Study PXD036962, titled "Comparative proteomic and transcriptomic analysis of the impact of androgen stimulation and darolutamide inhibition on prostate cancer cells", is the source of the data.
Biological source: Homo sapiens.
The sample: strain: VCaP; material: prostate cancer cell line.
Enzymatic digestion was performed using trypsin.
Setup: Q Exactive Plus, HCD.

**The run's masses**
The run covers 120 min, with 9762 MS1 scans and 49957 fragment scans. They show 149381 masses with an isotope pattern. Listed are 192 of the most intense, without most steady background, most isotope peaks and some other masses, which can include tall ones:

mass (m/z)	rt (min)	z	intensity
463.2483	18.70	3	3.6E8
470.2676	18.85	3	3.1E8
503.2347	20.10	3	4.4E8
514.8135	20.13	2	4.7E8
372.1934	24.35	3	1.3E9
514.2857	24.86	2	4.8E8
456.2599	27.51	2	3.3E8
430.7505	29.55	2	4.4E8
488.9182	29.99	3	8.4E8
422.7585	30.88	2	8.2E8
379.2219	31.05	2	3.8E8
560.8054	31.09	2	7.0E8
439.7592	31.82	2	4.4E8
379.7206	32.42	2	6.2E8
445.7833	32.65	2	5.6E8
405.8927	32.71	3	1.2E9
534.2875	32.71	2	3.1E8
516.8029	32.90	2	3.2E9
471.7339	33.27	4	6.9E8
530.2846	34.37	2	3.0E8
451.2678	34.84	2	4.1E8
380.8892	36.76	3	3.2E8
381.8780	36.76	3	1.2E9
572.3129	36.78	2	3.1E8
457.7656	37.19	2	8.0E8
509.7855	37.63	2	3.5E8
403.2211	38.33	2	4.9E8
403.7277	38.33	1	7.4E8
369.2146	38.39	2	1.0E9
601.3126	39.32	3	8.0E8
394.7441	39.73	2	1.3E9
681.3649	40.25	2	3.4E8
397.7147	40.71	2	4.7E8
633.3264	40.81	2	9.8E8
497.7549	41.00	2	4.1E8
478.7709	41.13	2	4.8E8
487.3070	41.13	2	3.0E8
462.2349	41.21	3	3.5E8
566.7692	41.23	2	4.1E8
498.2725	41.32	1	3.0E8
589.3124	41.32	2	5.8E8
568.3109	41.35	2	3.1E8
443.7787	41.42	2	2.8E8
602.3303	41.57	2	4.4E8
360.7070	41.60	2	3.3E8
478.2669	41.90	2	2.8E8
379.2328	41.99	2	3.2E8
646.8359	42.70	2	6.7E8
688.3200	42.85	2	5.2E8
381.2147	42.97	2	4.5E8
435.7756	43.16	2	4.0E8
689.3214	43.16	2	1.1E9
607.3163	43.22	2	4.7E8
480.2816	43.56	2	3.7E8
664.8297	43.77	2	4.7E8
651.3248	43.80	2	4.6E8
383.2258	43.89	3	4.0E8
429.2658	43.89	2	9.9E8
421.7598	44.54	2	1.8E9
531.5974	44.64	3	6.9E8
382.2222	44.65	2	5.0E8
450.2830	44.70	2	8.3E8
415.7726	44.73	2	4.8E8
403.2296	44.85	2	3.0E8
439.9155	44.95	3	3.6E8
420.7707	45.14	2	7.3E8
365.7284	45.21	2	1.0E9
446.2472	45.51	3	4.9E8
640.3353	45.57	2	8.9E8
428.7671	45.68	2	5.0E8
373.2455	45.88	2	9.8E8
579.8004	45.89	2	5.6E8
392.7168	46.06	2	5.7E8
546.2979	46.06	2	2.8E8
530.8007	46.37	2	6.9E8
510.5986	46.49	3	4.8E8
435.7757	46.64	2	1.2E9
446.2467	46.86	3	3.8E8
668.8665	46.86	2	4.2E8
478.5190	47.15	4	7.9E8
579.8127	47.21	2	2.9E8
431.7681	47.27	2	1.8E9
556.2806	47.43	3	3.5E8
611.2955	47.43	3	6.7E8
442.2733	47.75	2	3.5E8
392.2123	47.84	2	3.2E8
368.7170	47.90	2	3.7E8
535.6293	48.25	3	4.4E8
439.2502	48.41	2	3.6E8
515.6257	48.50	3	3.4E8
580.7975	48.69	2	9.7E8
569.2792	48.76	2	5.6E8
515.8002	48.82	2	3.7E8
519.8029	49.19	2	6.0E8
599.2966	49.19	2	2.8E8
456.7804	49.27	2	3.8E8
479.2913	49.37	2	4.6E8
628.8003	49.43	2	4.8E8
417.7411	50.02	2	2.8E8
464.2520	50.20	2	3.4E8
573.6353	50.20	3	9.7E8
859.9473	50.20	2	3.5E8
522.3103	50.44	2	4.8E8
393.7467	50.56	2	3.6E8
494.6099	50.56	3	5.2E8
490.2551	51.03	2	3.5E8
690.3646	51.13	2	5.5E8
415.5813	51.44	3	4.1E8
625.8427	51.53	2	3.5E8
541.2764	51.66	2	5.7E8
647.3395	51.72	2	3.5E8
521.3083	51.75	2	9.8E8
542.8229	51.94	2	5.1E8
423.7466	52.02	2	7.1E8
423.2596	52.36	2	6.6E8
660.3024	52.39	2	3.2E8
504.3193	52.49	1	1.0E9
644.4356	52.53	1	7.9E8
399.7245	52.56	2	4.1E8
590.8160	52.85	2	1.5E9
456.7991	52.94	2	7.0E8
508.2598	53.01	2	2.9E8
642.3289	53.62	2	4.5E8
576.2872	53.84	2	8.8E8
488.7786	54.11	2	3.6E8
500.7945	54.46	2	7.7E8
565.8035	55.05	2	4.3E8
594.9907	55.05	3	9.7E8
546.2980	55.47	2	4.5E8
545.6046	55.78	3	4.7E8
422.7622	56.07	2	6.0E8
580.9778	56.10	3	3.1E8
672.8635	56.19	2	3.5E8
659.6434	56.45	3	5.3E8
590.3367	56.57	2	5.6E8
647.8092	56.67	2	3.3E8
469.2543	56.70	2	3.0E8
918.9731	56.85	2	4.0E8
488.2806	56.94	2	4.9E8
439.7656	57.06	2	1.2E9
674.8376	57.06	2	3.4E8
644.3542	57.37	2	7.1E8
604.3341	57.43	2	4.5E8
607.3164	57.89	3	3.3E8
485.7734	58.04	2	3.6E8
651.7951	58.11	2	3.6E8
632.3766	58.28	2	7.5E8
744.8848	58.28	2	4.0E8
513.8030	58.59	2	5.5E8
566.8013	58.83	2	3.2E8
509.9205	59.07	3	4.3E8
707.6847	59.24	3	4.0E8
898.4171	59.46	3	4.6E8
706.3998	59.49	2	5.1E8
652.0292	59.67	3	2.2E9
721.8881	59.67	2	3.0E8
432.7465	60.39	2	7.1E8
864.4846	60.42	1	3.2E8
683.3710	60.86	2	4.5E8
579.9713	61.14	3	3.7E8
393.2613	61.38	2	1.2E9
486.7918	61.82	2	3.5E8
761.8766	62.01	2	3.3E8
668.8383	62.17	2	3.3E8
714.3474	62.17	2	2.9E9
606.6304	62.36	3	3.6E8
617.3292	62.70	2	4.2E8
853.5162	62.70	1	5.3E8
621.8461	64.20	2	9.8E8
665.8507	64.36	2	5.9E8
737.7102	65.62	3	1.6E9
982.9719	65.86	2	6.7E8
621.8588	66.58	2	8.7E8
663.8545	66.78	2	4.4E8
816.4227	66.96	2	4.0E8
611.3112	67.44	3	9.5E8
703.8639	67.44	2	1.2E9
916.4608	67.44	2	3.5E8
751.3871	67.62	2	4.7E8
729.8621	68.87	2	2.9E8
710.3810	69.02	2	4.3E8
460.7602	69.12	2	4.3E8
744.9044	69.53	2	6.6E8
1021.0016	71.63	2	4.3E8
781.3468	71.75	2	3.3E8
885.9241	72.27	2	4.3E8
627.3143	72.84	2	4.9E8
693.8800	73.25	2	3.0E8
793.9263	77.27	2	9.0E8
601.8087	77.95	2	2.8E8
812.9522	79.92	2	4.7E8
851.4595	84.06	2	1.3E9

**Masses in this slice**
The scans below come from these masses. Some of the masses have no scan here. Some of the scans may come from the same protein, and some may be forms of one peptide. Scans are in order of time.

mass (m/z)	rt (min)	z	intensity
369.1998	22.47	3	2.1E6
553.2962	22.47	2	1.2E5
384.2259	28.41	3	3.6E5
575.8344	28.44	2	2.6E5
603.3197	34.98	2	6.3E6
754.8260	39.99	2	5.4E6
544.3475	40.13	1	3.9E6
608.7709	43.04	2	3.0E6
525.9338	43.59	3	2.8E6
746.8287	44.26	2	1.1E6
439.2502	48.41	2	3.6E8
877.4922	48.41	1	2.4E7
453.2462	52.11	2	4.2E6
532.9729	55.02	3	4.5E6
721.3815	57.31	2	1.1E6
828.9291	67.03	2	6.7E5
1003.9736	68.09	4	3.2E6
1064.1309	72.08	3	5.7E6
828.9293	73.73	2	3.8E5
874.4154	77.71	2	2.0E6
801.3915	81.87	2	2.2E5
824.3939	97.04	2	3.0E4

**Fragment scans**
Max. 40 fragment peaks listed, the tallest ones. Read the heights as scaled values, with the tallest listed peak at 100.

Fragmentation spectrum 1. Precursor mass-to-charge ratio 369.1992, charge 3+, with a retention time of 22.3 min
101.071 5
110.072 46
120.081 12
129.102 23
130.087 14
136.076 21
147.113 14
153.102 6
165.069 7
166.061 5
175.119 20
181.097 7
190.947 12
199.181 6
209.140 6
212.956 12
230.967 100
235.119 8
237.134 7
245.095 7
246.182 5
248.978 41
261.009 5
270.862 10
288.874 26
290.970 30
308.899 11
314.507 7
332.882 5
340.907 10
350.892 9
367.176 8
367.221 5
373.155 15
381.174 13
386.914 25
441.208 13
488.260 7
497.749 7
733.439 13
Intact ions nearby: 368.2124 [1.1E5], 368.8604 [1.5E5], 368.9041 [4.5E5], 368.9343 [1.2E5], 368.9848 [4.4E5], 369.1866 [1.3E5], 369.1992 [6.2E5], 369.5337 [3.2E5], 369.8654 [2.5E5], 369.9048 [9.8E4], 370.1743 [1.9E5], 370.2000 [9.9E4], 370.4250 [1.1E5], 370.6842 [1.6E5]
Candidate sequences:
1. PM[Oxidation]QPGPHVVK: 99%
Identified fragments:
101.071 5 immonium Q
110.072 46 immonium H
120.081 12 none
129.102 23 y1-H2O
130.087 14 y1-NH3
136.076 21 none
147.113 14 y1
153.102 6 none
165.069 7 none
166.061 5 none
175.119 20 none
181.097 7 b2-CH4SO
190.947 12 none
199.181 6 none
209.140 6 none
212.956 12 none
230.967 100 none
235.119 8 none
237.134 7 none
245.095 7 b2
246.182 5 y2
248.978 41 none
261.009 5 none
270.862 10 none
288.874 26 none
290.970 30 none
308.899 11 none
314.507 7 none
332.882 5 none
340.907 10 none
350.892 9 none
367.176 8 none
367.221 5 y7^2
373.155 15 b3
381.174 13 b7^2
386.914 25 none
441.208 13 none
488.260 7 PGPHV internal
497.749 7 none
733.439 13 y7

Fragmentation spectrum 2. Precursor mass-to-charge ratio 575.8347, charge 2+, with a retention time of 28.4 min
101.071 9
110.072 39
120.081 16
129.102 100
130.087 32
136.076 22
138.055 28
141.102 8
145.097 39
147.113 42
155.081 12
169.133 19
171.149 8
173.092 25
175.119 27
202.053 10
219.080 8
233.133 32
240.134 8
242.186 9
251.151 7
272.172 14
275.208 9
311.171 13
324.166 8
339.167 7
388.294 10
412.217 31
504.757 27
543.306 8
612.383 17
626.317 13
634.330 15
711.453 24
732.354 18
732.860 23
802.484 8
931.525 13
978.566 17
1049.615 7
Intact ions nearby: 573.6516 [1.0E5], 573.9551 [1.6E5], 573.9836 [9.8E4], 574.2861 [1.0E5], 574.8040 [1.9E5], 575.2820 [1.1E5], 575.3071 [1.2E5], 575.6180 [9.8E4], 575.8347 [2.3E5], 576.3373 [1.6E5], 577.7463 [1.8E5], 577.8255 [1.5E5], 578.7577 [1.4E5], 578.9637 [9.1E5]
Candidate sequences:
1. TAD[Dehydrated]GIVSHLKK: 85%
2. other: 15%
Identified fragments:
101.071 9 none
110.072 39 immonium H
120.081 16 none
129.102 100 y1-H2O
130.087 32 y1-NH3
136.076 22 none
138.055 28 none
141.102 8 none
145.097 39 a2
147.113 42 y1
155.081 12 b2-H2O
169.133 19 none
171.149 8 none
173.092 25 b2
175.119 27 none
202.053 10 none
219.080 8 none
233.133 32 none
240.134 8 none
242.186 9 none
251.151 7 none
272.172 14 none
275.208 9 y2
311.171 13 none
324.166 8 VSH internal
339.167 7 AD[Dehydrated]GI internal
388.294 10 y3
412.217 31 none
504.757 27 none
543.306 8 none
612.383 17 y5
626.317 13 b7
634.330 15 none
711.453 24 y6
732.354 18 none
732.860 23 none
802.484 8 none
931.525 13 none
978.566 17 y9
1049.615 7 y10

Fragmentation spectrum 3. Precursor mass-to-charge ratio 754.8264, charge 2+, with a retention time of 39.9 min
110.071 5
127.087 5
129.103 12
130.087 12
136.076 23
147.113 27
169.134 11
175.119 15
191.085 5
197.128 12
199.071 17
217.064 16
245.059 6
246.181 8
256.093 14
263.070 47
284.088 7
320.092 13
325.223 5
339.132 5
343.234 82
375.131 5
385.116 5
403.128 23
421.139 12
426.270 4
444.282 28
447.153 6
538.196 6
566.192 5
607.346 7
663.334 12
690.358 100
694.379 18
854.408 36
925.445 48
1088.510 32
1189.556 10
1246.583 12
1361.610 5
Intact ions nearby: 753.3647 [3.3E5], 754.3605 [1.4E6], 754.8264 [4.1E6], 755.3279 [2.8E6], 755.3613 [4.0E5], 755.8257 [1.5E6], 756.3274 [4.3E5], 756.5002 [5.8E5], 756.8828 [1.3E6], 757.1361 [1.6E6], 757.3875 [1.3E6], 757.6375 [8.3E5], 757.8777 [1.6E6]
Candidate sequences:
1. M[Oxidation]DGTYAC[Carbamidomethyl]SYTPVK: 99%
Identified fragments:
110.071 5 none
127.087 5 none
129.103 12 y1-H2O
130.087 12 y1-NH3
136.076 23 immonium Y
147.113 27 y1
169.134 11 PV-CO internal
175.119 15 none
191.085 5 none
197.128 12 PV internal
199.071 17 b2-CH4SO
217.064 16 none
245.059 6 b2-H2O
246.181 8 y2
256.093 14 b3-CH4SO
263.070 47 b2
284.088 7 none
320.092 13 b3
325.223 5 y3-H2O
339.132 5 none
343.234 82 y3
375.131 5 none
385.116 5 none
403.128 23 b4-H2O
421.139 12 b4
426.270 4 y4-H2O
444.282 28 y4
447.153 6 none
538.196 6 none
566.192 5 b5-H2O
607.346 7 y5
663.334 12 none
690.358 100 none
694.379 18 y6
854.408 36 y7
925.445 48 y8
1088.510 32 y9
1189.556 10 y10
1246.583 12 y11
1361.610 5 y12

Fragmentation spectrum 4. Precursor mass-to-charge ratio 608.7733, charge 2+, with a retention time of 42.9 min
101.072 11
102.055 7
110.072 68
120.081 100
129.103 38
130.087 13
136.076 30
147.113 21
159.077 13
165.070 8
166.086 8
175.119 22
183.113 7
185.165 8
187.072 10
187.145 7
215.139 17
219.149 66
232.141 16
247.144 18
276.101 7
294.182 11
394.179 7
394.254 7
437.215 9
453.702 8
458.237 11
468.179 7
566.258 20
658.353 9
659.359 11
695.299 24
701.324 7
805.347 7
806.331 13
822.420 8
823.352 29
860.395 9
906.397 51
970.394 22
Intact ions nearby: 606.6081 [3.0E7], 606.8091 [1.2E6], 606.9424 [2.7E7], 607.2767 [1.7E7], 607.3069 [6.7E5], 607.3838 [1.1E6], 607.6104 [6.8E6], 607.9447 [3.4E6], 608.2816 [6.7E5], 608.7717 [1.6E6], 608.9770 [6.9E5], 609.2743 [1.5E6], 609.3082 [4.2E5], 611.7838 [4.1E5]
Candidate sequences:
1. FVM[Oxidation]QEEFS[Formyl]R: 90%
Identified fragments:
101.072 11 immonium Q
102.055 7 immonium E
110.072 68 none
120.081 100 immonium F
129.103 38 none
130.087 13 none
136.076 30 none
147.113 21 none
159.077 13 none
165.070 8 none
166.086 8 none
175.119 22 y1
183.113 7 none
185.165 8 none
187.072 10 none
187.145 7 none
215.139 17 none
219.149 66 a2
232.141 16 none
247.144 18 b2
276.101 7 M[Oxidation]Q internal
294.182 11 none
394.179 7 b3
394.254 7 none
437.215 9 y3
453.702 8 none
458.237 11 b4-CH4SO
468.179 7 none
566.258 20 y4
658.353 9 none
659.359 11 none
695.299 24 y5
701.324 7 none
805.347 7 y6-H2O
806.331 13 y6-NH3
822.420 8 none
823.352 29 y6
860.395 9 none
906.397 51 y7-CH4SO
970.394 22 y7

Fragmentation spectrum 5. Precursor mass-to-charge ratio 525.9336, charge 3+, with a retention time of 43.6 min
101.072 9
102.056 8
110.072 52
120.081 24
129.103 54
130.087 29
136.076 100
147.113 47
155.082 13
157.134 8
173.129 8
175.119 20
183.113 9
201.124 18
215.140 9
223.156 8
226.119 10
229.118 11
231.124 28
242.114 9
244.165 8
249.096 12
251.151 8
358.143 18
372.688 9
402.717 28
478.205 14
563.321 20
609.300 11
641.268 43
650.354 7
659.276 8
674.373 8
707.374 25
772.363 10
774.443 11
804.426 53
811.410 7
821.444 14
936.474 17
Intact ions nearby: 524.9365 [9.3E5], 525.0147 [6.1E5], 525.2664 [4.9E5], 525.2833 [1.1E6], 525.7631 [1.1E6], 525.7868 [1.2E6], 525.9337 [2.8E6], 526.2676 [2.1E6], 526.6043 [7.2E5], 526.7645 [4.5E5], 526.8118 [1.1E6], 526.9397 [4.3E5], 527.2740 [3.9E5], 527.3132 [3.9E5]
Candidate sequences:
1. YN[Deamidated]DKHIPGSPFTAK: 85%
2. other: 15%
Identified fragments:
101.072 9 none
102.056 8 none
110.072 52 immonium H
120.081 24 immonium F
129.103 54 y1-H2O
130.087 29 y1-NH3
136.076 100 immonium Y
147.113 47 y1
155.082 13 PG internal
157.134 8 none
173.129 8 none
175.119 20 none
183.113 9 none
201.124 18 y2-NH3
215.140 9 none
223.156 8 HI-CO internal
226.119 10 none
229.118 11 none
231.124 28 none
242.114 9 PGS internal
244.165 8 none
249.096 12 none
251.151 8 HI internal
358.143 18 none
372.688 9 none
402.717 28 y8^2
478.205 14 none
563.321 20 y5
609.300 11 none
641.268 43 b5-H2O
650.354 7 y6
659.276 8 b5
674.373 8 none
707.374 25 y7
772.363 10 b6
774.443 11 none
804.426 53 y8
811.410 7 none
821.444 14 none
936.474 17 none

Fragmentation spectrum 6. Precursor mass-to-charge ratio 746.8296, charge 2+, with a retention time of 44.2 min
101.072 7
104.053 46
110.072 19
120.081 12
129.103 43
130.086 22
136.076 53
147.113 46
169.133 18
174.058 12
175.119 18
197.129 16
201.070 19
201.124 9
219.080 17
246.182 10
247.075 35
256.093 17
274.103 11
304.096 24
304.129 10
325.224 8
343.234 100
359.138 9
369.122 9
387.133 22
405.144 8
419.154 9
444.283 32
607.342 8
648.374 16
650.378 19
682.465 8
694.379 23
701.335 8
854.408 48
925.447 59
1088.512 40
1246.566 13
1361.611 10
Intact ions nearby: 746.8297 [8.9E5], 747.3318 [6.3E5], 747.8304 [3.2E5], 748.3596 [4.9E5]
Relative to scan 3, this peptide measures about 15.99 Da lighter. Recurring here: that scan's y3, y4, y5, y6, y7, y8, y9 and y12. Shifted by that mass: scan 3's b2 to 247.075, b3 to 304.096, b4 to 405.144.
Candidate sequences:
1. MDGTYAC[Carbamidomethyl]SYTPVK: 99%
Identified fragments:
101.072 7 none
104.053 46 immonium M
110.072 19 none
120.081 12 none
129.103 43 y1-H2O
130.086 22 y1-NH3
136.076 53 immonium Y
147.113 46 y1
169.133 18 PV-CO internal
174.058 12 none
175.119 18 none
197.129 16 PV internal
201.070 19 none
201.124 9 none
219.080 17 a2
246.182 10 y2
247.075 35 b2
256.093 17 DGT-H2O internal
274.103 11 DGT internal
304.096 24 b3
304.129 10 none
325.224 8 y3-H2O
343.234 100 y3
359.138 9 none
369.122 9 none
387.133 22 b4-H2O
405.144 8 b4
419.154 9 none
444.283 32 y4
607.342 8 y5
648.374 16 none
650.378 19 none
682.465 8 none
694.379 23 y6
701.335 8 none
854.408 48 y7
925.447 59 y8
1088.512 40 y9
1246.566 13 none
1361.611 10 y12

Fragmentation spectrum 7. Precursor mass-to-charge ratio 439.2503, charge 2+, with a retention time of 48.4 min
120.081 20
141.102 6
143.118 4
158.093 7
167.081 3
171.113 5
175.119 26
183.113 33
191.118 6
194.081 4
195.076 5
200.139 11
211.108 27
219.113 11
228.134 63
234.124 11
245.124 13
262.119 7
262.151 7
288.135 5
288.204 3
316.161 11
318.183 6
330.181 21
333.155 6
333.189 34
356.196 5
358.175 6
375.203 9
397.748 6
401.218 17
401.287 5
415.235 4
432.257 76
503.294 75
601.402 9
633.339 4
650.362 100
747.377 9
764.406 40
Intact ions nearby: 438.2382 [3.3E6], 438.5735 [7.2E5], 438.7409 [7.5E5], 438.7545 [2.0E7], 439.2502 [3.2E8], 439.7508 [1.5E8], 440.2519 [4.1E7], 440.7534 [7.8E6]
Candidate sequences:
1. LNFAVASR: 99%
Identified fragments:
120.081 20 immonium F
141.102 6 none
143.118 4 AV-CO internal
158.093 7 y1-NH3
167.081 3 none
171.113 5 AV internal
175.119 26 y1
183.113 33 none
191.118 6 FA-CO internal
194.081 4 none
195.076 5 none
200.139 11 a2
211.108 27 b2-NH3
219.113 11 FA internal
228.134 63 b2
234.124 11 NF-CO internal
245.124 13 y2-NH3
262.119 7 NF internal
262.151 7 y2
288.135 5 none
288.204 3 none
316.161 11 y3-NH3
318.183 6 FAV internal
330.181 21 none
333.155 6 NFA internal
333.189 34 y3
356.196 5 none
358.175 6 b3-NH3
375.203 9 b3
397.748 6 none
401.218 17 none
401.287 5 none
415.235 4 y4-NH3
432.257 76 y4
503.294 75 y5
601.402 9 none
633.339 4 y6-NH3
650.362 100 y6
747.377 9 y7-NH3
764.406 40 y7

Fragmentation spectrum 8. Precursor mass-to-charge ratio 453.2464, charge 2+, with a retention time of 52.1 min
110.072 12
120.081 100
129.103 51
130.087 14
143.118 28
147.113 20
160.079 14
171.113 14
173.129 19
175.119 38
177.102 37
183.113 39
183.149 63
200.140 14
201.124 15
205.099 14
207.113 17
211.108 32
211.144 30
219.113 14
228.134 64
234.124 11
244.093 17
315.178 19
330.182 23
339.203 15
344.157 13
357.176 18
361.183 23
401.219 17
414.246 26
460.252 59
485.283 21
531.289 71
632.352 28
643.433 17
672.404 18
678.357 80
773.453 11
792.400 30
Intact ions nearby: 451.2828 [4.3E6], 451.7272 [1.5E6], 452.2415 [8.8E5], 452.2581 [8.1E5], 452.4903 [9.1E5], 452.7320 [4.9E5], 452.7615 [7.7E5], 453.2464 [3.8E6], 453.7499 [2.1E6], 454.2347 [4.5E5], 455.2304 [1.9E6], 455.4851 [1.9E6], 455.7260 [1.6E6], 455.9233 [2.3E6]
Relative to scan 7, the neutral mass is about 27.99 Da heavier. Shared peaks include scan 7's b2 and y1. Shifted by that mass: that scan's y3 to 361.183, y4 to 460.252, y5 to 531.289, y6 to 678.357, y7 to 792.400.
Candidate sequences:
1. LNFAVAS[Formyl]R: 90%
Identified fragments:
110.072 12 none
120.081 100 immonium F
129.103 51 none
130.087 14 none
143.118 28 AV-CO internal
147.113 20 none
160.079 14 none
171.113 14 AV internal
173.129 19 none
175.119 38 y1
177.102 37 none
183.113 39 none
183.149 63 none
200.140 14 a2
201.124 15 none
205.099 14 none
207.113 17 none
211.108 32 b2-NH3
211.144 30 none
219.113 14 FA internal
228.134 64 b2
234.124 11 none
244.093 17 none
315.178 19 none
330.182 23 none
339.203 15 none
344.157 13 y3-NH3
357.176 18 AVAS[Formyl] internal
361.183 23 y3
401.219 17 none
414.246 26 none
460.252 59 y4
485.283 21 none
531.289 71 y5
632.352 28 none
643.433 17 none
672.404 18 none
678.357 80 y6
773.453 11 none
792.400 30 y7

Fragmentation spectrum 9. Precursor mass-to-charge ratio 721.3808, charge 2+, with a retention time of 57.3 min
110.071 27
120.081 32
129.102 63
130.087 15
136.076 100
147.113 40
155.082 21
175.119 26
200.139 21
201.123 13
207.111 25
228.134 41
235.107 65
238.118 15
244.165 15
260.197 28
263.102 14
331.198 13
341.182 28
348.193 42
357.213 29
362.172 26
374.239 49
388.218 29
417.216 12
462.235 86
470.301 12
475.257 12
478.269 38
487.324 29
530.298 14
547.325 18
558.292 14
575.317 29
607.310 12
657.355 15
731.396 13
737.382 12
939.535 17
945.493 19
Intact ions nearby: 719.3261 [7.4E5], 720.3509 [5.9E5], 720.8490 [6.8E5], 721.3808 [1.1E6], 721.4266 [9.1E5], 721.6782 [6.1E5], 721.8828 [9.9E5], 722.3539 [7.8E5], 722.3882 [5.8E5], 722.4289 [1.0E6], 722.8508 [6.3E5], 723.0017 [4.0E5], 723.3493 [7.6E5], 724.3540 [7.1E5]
Candidate sequences:
1. AGPGTLS[Formyl]VTIEGPSK: 40%
2. other: 60%
Identified fragments:
110.071 27 none
120.081 32 none
129.102 63 y1-H2O
130.087 15 y1-NH3
136.076 100 none
147.113 40 y1
155.082 21 none
175.119 26 none
200.139 21 none
201.123 13 none
207.111 25 none
228.134 41 none
235.107 65 none
238.118 15 none
244.165 15 none
260.197 28 none
263.102 14 none
331.198 13 y3
341.182 28 none
348.193 42 none
357.213 29 none
362.172 26 none
374.239 49 none
388.218 29 y4
417.216 12 none
462.235 86 none
470.301 12 none
475.257 12 none
478.269 38 none
487.324 29 none
530.298 14 none
547.325 18 none
558.292 14 none
575.317 29 none
607.310 12 none
657.355 15 y13^2
731.396 13 y7
737.382 12 none
939.535 17 none
945.493 19 y9

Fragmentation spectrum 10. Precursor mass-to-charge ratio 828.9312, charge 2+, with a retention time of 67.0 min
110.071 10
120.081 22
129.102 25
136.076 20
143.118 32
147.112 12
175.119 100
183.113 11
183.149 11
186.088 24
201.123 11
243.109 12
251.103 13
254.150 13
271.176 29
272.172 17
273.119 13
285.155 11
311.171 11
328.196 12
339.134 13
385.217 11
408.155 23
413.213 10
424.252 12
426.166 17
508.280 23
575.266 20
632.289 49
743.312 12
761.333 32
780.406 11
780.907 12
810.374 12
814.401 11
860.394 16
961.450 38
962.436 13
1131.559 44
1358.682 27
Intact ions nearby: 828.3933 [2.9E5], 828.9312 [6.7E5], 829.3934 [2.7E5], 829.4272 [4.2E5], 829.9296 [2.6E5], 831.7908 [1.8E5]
Candidate sequences:
1. GAGIGGLGITVEGPS[Formyl]ESK: 45%
2. GAGIGGLGITVEGPSES[Formyl]K: 45%
The fragments leave the site open.
Identified fragments (best match):
110.071 10 none
120.081 22 none
129.102 25 y1-H2O
136.076 20 none
143.118 32 none
147.112 12 y1
175.119 100 none
183.113 11 none
183.149 11 none
186.088 24 b3
201.123 11 none
243.109 12 none
251.103 13 none
254.150 13 none
271.176 29 none
272.172 17 none
273.119 13 none
285.155 11 GIGG internal
311.171 11 none
328.196 12 none
339.134 13 none
385.217 11 a6
408.155 23 none
413.213 10 b6
424.252 12 none
426.166 17 none
508.280 23 b7-H2O
575.266 20 y5
632.289 49 y6
743.312 12 y7-H2O
761.333 32 y7
780.406 11 none
780.907 12 none
810.374 12 none
814.401 11 none
860.394 16 y8
961.450 38 y9
962.436 13 none
1131.559 44 y11
1358.682 27 y14

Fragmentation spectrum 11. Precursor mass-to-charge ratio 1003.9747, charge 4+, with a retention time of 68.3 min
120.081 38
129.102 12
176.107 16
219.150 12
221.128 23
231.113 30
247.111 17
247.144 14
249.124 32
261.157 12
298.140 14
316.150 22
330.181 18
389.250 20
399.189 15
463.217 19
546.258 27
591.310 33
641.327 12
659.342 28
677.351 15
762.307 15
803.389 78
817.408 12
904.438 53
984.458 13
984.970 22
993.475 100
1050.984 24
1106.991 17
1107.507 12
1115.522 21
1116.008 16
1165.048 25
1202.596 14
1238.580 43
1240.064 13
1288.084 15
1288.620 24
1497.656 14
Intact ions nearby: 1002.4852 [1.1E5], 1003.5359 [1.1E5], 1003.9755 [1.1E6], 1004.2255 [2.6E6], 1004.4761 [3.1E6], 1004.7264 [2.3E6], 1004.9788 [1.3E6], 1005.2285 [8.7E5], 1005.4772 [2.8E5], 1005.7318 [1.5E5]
Candidate sequences:
1. FTVDTISAGQGDVM[Oxidation]VFVEDPEGNKEEAQVTPDSDKNK: 90%
Identified fragments:
120.081 38 immonium F
129.102 12 y1-H2O
176.107 16 none
219.150 12 VF-CO internal
221.128 23 a2
231.113 30 b2-H2O
247.111 17 VM[Oxidation] internal
247.144 14 VF internal
249.124 32 b2
261.157 12 y2
298.140 14 TVD-H2O internal
316.150 22 TVD internal
330.181 18 b3-H2O
389.250 20 y3
399.189 15 none
463.217 19 b4
546.258 27 b5-H2O
591.310 33 y5
641.327 12 none
659.342 28 b6-H2O
677.351 15 b6
762.307 15 none
803.389 78 y7
817.408 12 b8-H2O
904.438 53 y8
984.458 13 none
984.970 22 y18-NH3^2
993.475 100 y18^2
1050.984 24 y19^2
1106.991 17 y20-NH3^2
1107.507 12 none
1115.522 21 y20^2
1116.008 16 none
1165.048 25 y21^2
1202.596 14 y11
1238.580 43 y22^2
1240.064 13 none
1288.084 15 none
1288.620 24 none
1497.656 14 none

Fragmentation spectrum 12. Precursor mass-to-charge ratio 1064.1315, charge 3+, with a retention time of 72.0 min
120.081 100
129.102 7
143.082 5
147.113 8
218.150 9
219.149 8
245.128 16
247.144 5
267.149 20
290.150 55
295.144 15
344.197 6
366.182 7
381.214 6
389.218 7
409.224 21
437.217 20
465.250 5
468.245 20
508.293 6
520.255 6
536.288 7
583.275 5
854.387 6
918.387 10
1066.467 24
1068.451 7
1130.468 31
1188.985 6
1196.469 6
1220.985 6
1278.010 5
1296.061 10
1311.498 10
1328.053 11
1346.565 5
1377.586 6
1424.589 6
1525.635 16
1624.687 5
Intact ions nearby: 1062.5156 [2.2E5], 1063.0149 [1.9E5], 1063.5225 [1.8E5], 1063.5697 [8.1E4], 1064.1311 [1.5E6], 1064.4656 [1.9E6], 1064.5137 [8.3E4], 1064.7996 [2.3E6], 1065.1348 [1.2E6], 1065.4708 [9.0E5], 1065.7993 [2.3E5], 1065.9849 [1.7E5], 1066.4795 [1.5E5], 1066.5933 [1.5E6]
Candidate sequences:
1. AAFFVTLDETEEGYRSEDPDTSM[Oxidation]DSYAK: 90%
Identified fragments:
120.081 100 immonium F
129.102 7 y1-H2O
143.082 5 b2
147.113 8 y1
218.150 9 y2
219.149 8 FV-CO internal
245.128 16 none
247.144 5 FV internal
267.149 20 FF-CO internal
290.150 55 b3
295.144 15 FF internal
344.197 6 none
366.182 7 AFF internal
381.214 6 y3
389.218 7 none
409.224 21 a4
437.217 20 b4
465.250 5 AFFV internal
468.245 20 y4
508.293 6 a5
520.255 6 none
536.288 7 b5
583.275 5 y5
854.387 6 y8-CH4SO
918.387 10 y8
1066.467 24 y10-CH4SO
1068.451 7 none
1130.468 31 y10
1188.985 6 y21-CH4SO^2
1196.469 6 none
1220.985 6 y21^2
1278.010 5 none
1296.061 10 none
1311.498 10 none
1328.053 11 y23^2
1346.565 5 none
1377.586 6 y24^2
1424.589 6 none
1525.635 16 none
1624.687 5 none

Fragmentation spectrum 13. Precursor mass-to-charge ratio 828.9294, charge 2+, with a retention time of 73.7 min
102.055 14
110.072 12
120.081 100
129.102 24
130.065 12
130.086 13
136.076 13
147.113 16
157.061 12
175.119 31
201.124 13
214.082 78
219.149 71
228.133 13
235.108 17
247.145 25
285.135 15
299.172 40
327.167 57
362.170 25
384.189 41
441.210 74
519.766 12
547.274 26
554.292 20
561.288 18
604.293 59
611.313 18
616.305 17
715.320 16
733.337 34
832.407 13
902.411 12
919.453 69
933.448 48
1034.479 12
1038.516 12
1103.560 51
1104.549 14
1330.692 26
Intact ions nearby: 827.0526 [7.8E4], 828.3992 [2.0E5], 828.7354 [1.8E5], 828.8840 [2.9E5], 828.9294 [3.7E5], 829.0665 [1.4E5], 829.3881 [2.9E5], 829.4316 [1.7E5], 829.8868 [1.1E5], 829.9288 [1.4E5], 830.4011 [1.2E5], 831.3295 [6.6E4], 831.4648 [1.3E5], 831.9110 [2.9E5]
Candidate sequences:
1. [Formyl]-GAGIGGLGITVEGPSESK: 90%
Identified fragments:
102.055 14 immonium E
110.072 12 none
120.081 100 none
129.102 24 y1-H2O
130.065 12 none
130.086 13 y1-NH3
136.076 13 none
147.113 16 y1
157.061 12 b2
175.119 31 none
201.124 13 TV internal
214.082 78 b3
219.149 71 none
228.133 13 GIG internal
235.108 17 none
247.145 25 none
285.135 15 none
299.172 40 a4
327.167 57 b4
362.170 25 none
384.189 41 b5
441.210 74 b6
519.766 12 none
547.274 26 y5
554.292 20 b7
561.288 18 none
604.293 59 y6
611.313 18 b8
616.305 17 none
715.320 16 y7-H2O
733.337 34 y7
832.407 13 y8
902.411 12 none
919.453 69 none
933.448 48 y9
1034.479 12 none
1038.516 12 none
1103.560 51 y11
1104.549 14 none
1330.692 26 y14

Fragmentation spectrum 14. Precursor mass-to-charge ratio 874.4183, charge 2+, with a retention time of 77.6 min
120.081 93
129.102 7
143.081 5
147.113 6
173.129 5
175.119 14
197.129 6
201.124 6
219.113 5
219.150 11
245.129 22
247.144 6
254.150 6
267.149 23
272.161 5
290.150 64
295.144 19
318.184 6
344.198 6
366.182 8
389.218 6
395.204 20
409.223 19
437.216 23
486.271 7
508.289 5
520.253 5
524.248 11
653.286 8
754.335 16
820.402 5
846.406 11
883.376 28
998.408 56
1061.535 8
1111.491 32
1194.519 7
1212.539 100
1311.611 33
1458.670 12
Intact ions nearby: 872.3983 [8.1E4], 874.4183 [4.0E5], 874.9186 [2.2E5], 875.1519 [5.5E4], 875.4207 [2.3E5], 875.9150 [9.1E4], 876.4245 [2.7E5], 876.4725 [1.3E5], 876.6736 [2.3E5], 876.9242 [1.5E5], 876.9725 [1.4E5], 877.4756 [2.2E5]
Against scan 12, the neutral mass is about 1442.55 Da lighter. The peaks in common include scan 12's b2, b3 and b4.
Candidate sequences:
1. AAFFVTLDETEEGYR: 99%
Identified fragments:
120.081 93 immonium F
129.102 7 none
143.081 5 b2
147.113 6 none
173.129 5 VT-CO internal
175.119 14 y1
197.129 6 none
201.124 6 VT internal
219.113 5 AF internal
219.150 11 FV-CO internal
245.129 22 none
247.144 6 FV internal
254.150 6 none
267.149 23 FF-CO internal
272.161 5 none
290.150 64 b3
295.144 19 FF internal
318.184 6 none
344.198 6 none
366.182 8 AFF internal
389.218 6 none
395.204 20 y3
409.223 19 a4
437.216 23 b4
486.271 7 none
508.289 5 none
520.253 5 none
524.248 11 y4
653.286 8 y5
754.335 16 y6
820.402 5 none
846.406 11 none
883.376 28 y7
998.408 56 y8
1061.535 8 none
1111.491 32 y9
1194.519 7 y10-H2O
1212.539 100 y10
1311.611 33 y11
1458.670 12 y12

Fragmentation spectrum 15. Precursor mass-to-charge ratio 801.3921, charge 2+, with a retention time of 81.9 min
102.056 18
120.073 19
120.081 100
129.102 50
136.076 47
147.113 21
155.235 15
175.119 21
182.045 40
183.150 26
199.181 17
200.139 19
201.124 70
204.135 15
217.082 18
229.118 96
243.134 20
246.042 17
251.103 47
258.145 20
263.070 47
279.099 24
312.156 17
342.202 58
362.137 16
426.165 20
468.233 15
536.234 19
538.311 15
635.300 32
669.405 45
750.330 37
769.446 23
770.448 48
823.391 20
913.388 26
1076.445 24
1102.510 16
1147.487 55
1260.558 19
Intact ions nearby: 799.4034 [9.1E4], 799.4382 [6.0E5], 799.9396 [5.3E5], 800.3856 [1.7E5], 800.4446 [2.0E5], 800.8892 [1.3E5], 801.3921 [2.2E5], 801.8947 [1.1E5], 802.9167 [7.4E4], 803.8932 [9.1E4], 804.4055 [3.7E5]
Candidate sequences:
1. DLLIAYYDVD[Dehydrated]YEK: 75%
2. DLLIAYYDVDYE[Dehydrated]K: 15%
The fragments leave the site open.
Identified fragments (best match):
102.056 18 immonium E
120.073 19 none
120.081 100 none
129.102 50 y1-H2O
136.076 47 immonium Y
147.113 21 y1
155.235 15 none
175.119 21 none
182.045 40 none
183.150 26 none
199.181 17 none
200.139 19 none
201.124 70 a2
204.135 15 none
217.082 18 none
229.118 96 b2
243.134 20 none
246.042 17 none
251.103 47 none
258.145 20 y2-H2O
263.070 47 none
279.099 24 none
312.156 17 none
342.202 58 b3
362.137 16 none
426.165 20 none
468.233 15 none
536.234 19 y4
538.311 15 none
635.300 32 y5
669.405 45 none
750.330 37 y6
769.446 23 none
770.448 48 none
823.391 20 none
913.388 26 y7
1076.445 24 y8
1102.510 16 none
1147.487 55 y9
1260.558 19 y10

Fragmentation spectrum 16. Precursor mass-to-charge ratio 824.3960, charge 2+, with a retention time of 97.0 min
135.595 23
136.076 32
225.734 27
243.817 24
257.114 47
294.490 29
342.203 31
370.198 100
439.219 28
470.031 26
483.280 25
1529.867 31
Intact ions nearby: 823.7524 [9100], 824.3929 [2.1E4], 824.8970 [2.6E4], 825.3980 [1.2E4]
Candidate sequences:
1. [Formyl]-DLLIAYYDVDYEK: 40%
2. other: 60%
Identified fragments:
135.595 23 none
136.076 32 immonium Y
225.734 27 none
243.817 24 none
257.114 47 b2
294.490 29 none
342.203 31 a3
370.198 100 b3
439.219 28 y3
470.031 26 none
483.280 25 b4
1529.867 31 none

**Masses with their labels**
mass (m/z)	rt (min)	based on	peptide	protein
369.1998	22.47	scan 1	PM[Oxidation]QPGPHVVK	FLNB
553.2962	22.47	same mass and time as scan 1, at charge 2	PM[Oxidation]QPGPHVVK	FLNB
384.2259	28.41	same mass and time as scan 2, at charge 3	TAD[Dehydrated]GIVSHLKK	PDIA3
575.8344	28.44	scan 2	TAD[Dehydrated]GIVSHLKK	PDIA3
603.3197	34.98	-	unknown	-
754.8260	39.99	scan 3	M[Oxidation]DGTYAC[Carbamidomethyl]SYTPVK	FLNB
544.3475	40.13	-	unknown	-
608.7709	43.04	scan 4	FVM[Oxidation]QEEFS[Formyl]R	PDIA3
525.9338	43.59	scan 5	YN[Deamidated]DKHIPGSPFTAK	FLNB
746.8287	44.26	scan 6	MDGTYAC[Carbamidomethyl]SYTPVK	FLNB
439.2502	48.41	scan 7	LNFAVASR	PDIA3
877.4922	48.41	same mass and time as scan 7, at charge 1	LNFAVASR	PDIA3
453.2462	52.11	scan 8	LNFAVAS[Formyl]R	PDIA3
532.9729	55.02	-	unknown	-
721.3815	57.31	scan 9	AGPGTLS[Formyl]VTIEGPSK (only a guess)	FLNB, if the peptide is right
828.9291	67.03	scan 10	GAGIGGLGITVEGPS[Formyl]ESK (site uncertain)	FLNB
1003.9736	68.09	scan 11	FTVDTISAGQGDVM[Oxidation]VFVEDPEGNKEEAQVTPDSDKNK	FLNB
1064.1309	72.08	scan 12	AAFFVTLDETEEGYRSEDPDTSM[Oxidation]DSYAK	CPT1A
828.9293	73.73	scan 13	[Formyl]-GAGIGGLGITVEGPSESK	FLNB
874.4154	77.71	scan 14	AAFFVTLDETEEGYR	CPT1A
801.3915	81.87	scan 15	DLLIAYYDVD[Dehydrated]YEK (site uncertain)	PDIA3
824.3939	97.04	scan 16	[Formyl]-DLLIAYYDVDYEK (only a guess)	PDIA3, if the peptide is right

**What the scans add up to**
- Scans 1, 3, 5, 6, 10, 11 and 13: 5 peptides of Filamin-B (FLNB, O75369). These scans cover residues 277-313, 420-429, 700-712, 1355-1372 and 1894-1907 of its 2602 residues. Scan 9 may belong here too.
- Scans 2, 4, 7, 8 and 15: 4 peptides of Protein disulfide-isomerase A3 (PDIA3, P30101). These scans cover residues 120-130, 259-271, 297-304 and 336-344 of its 505 residues. Scan 16 may belong here too.
- Scans 12 and 14: 2 peptides of Carnitine O-palmitoyltransferase 1, liver isoform (CPT1A, P50416). These scans cover residues 414-441 of its 773 residues.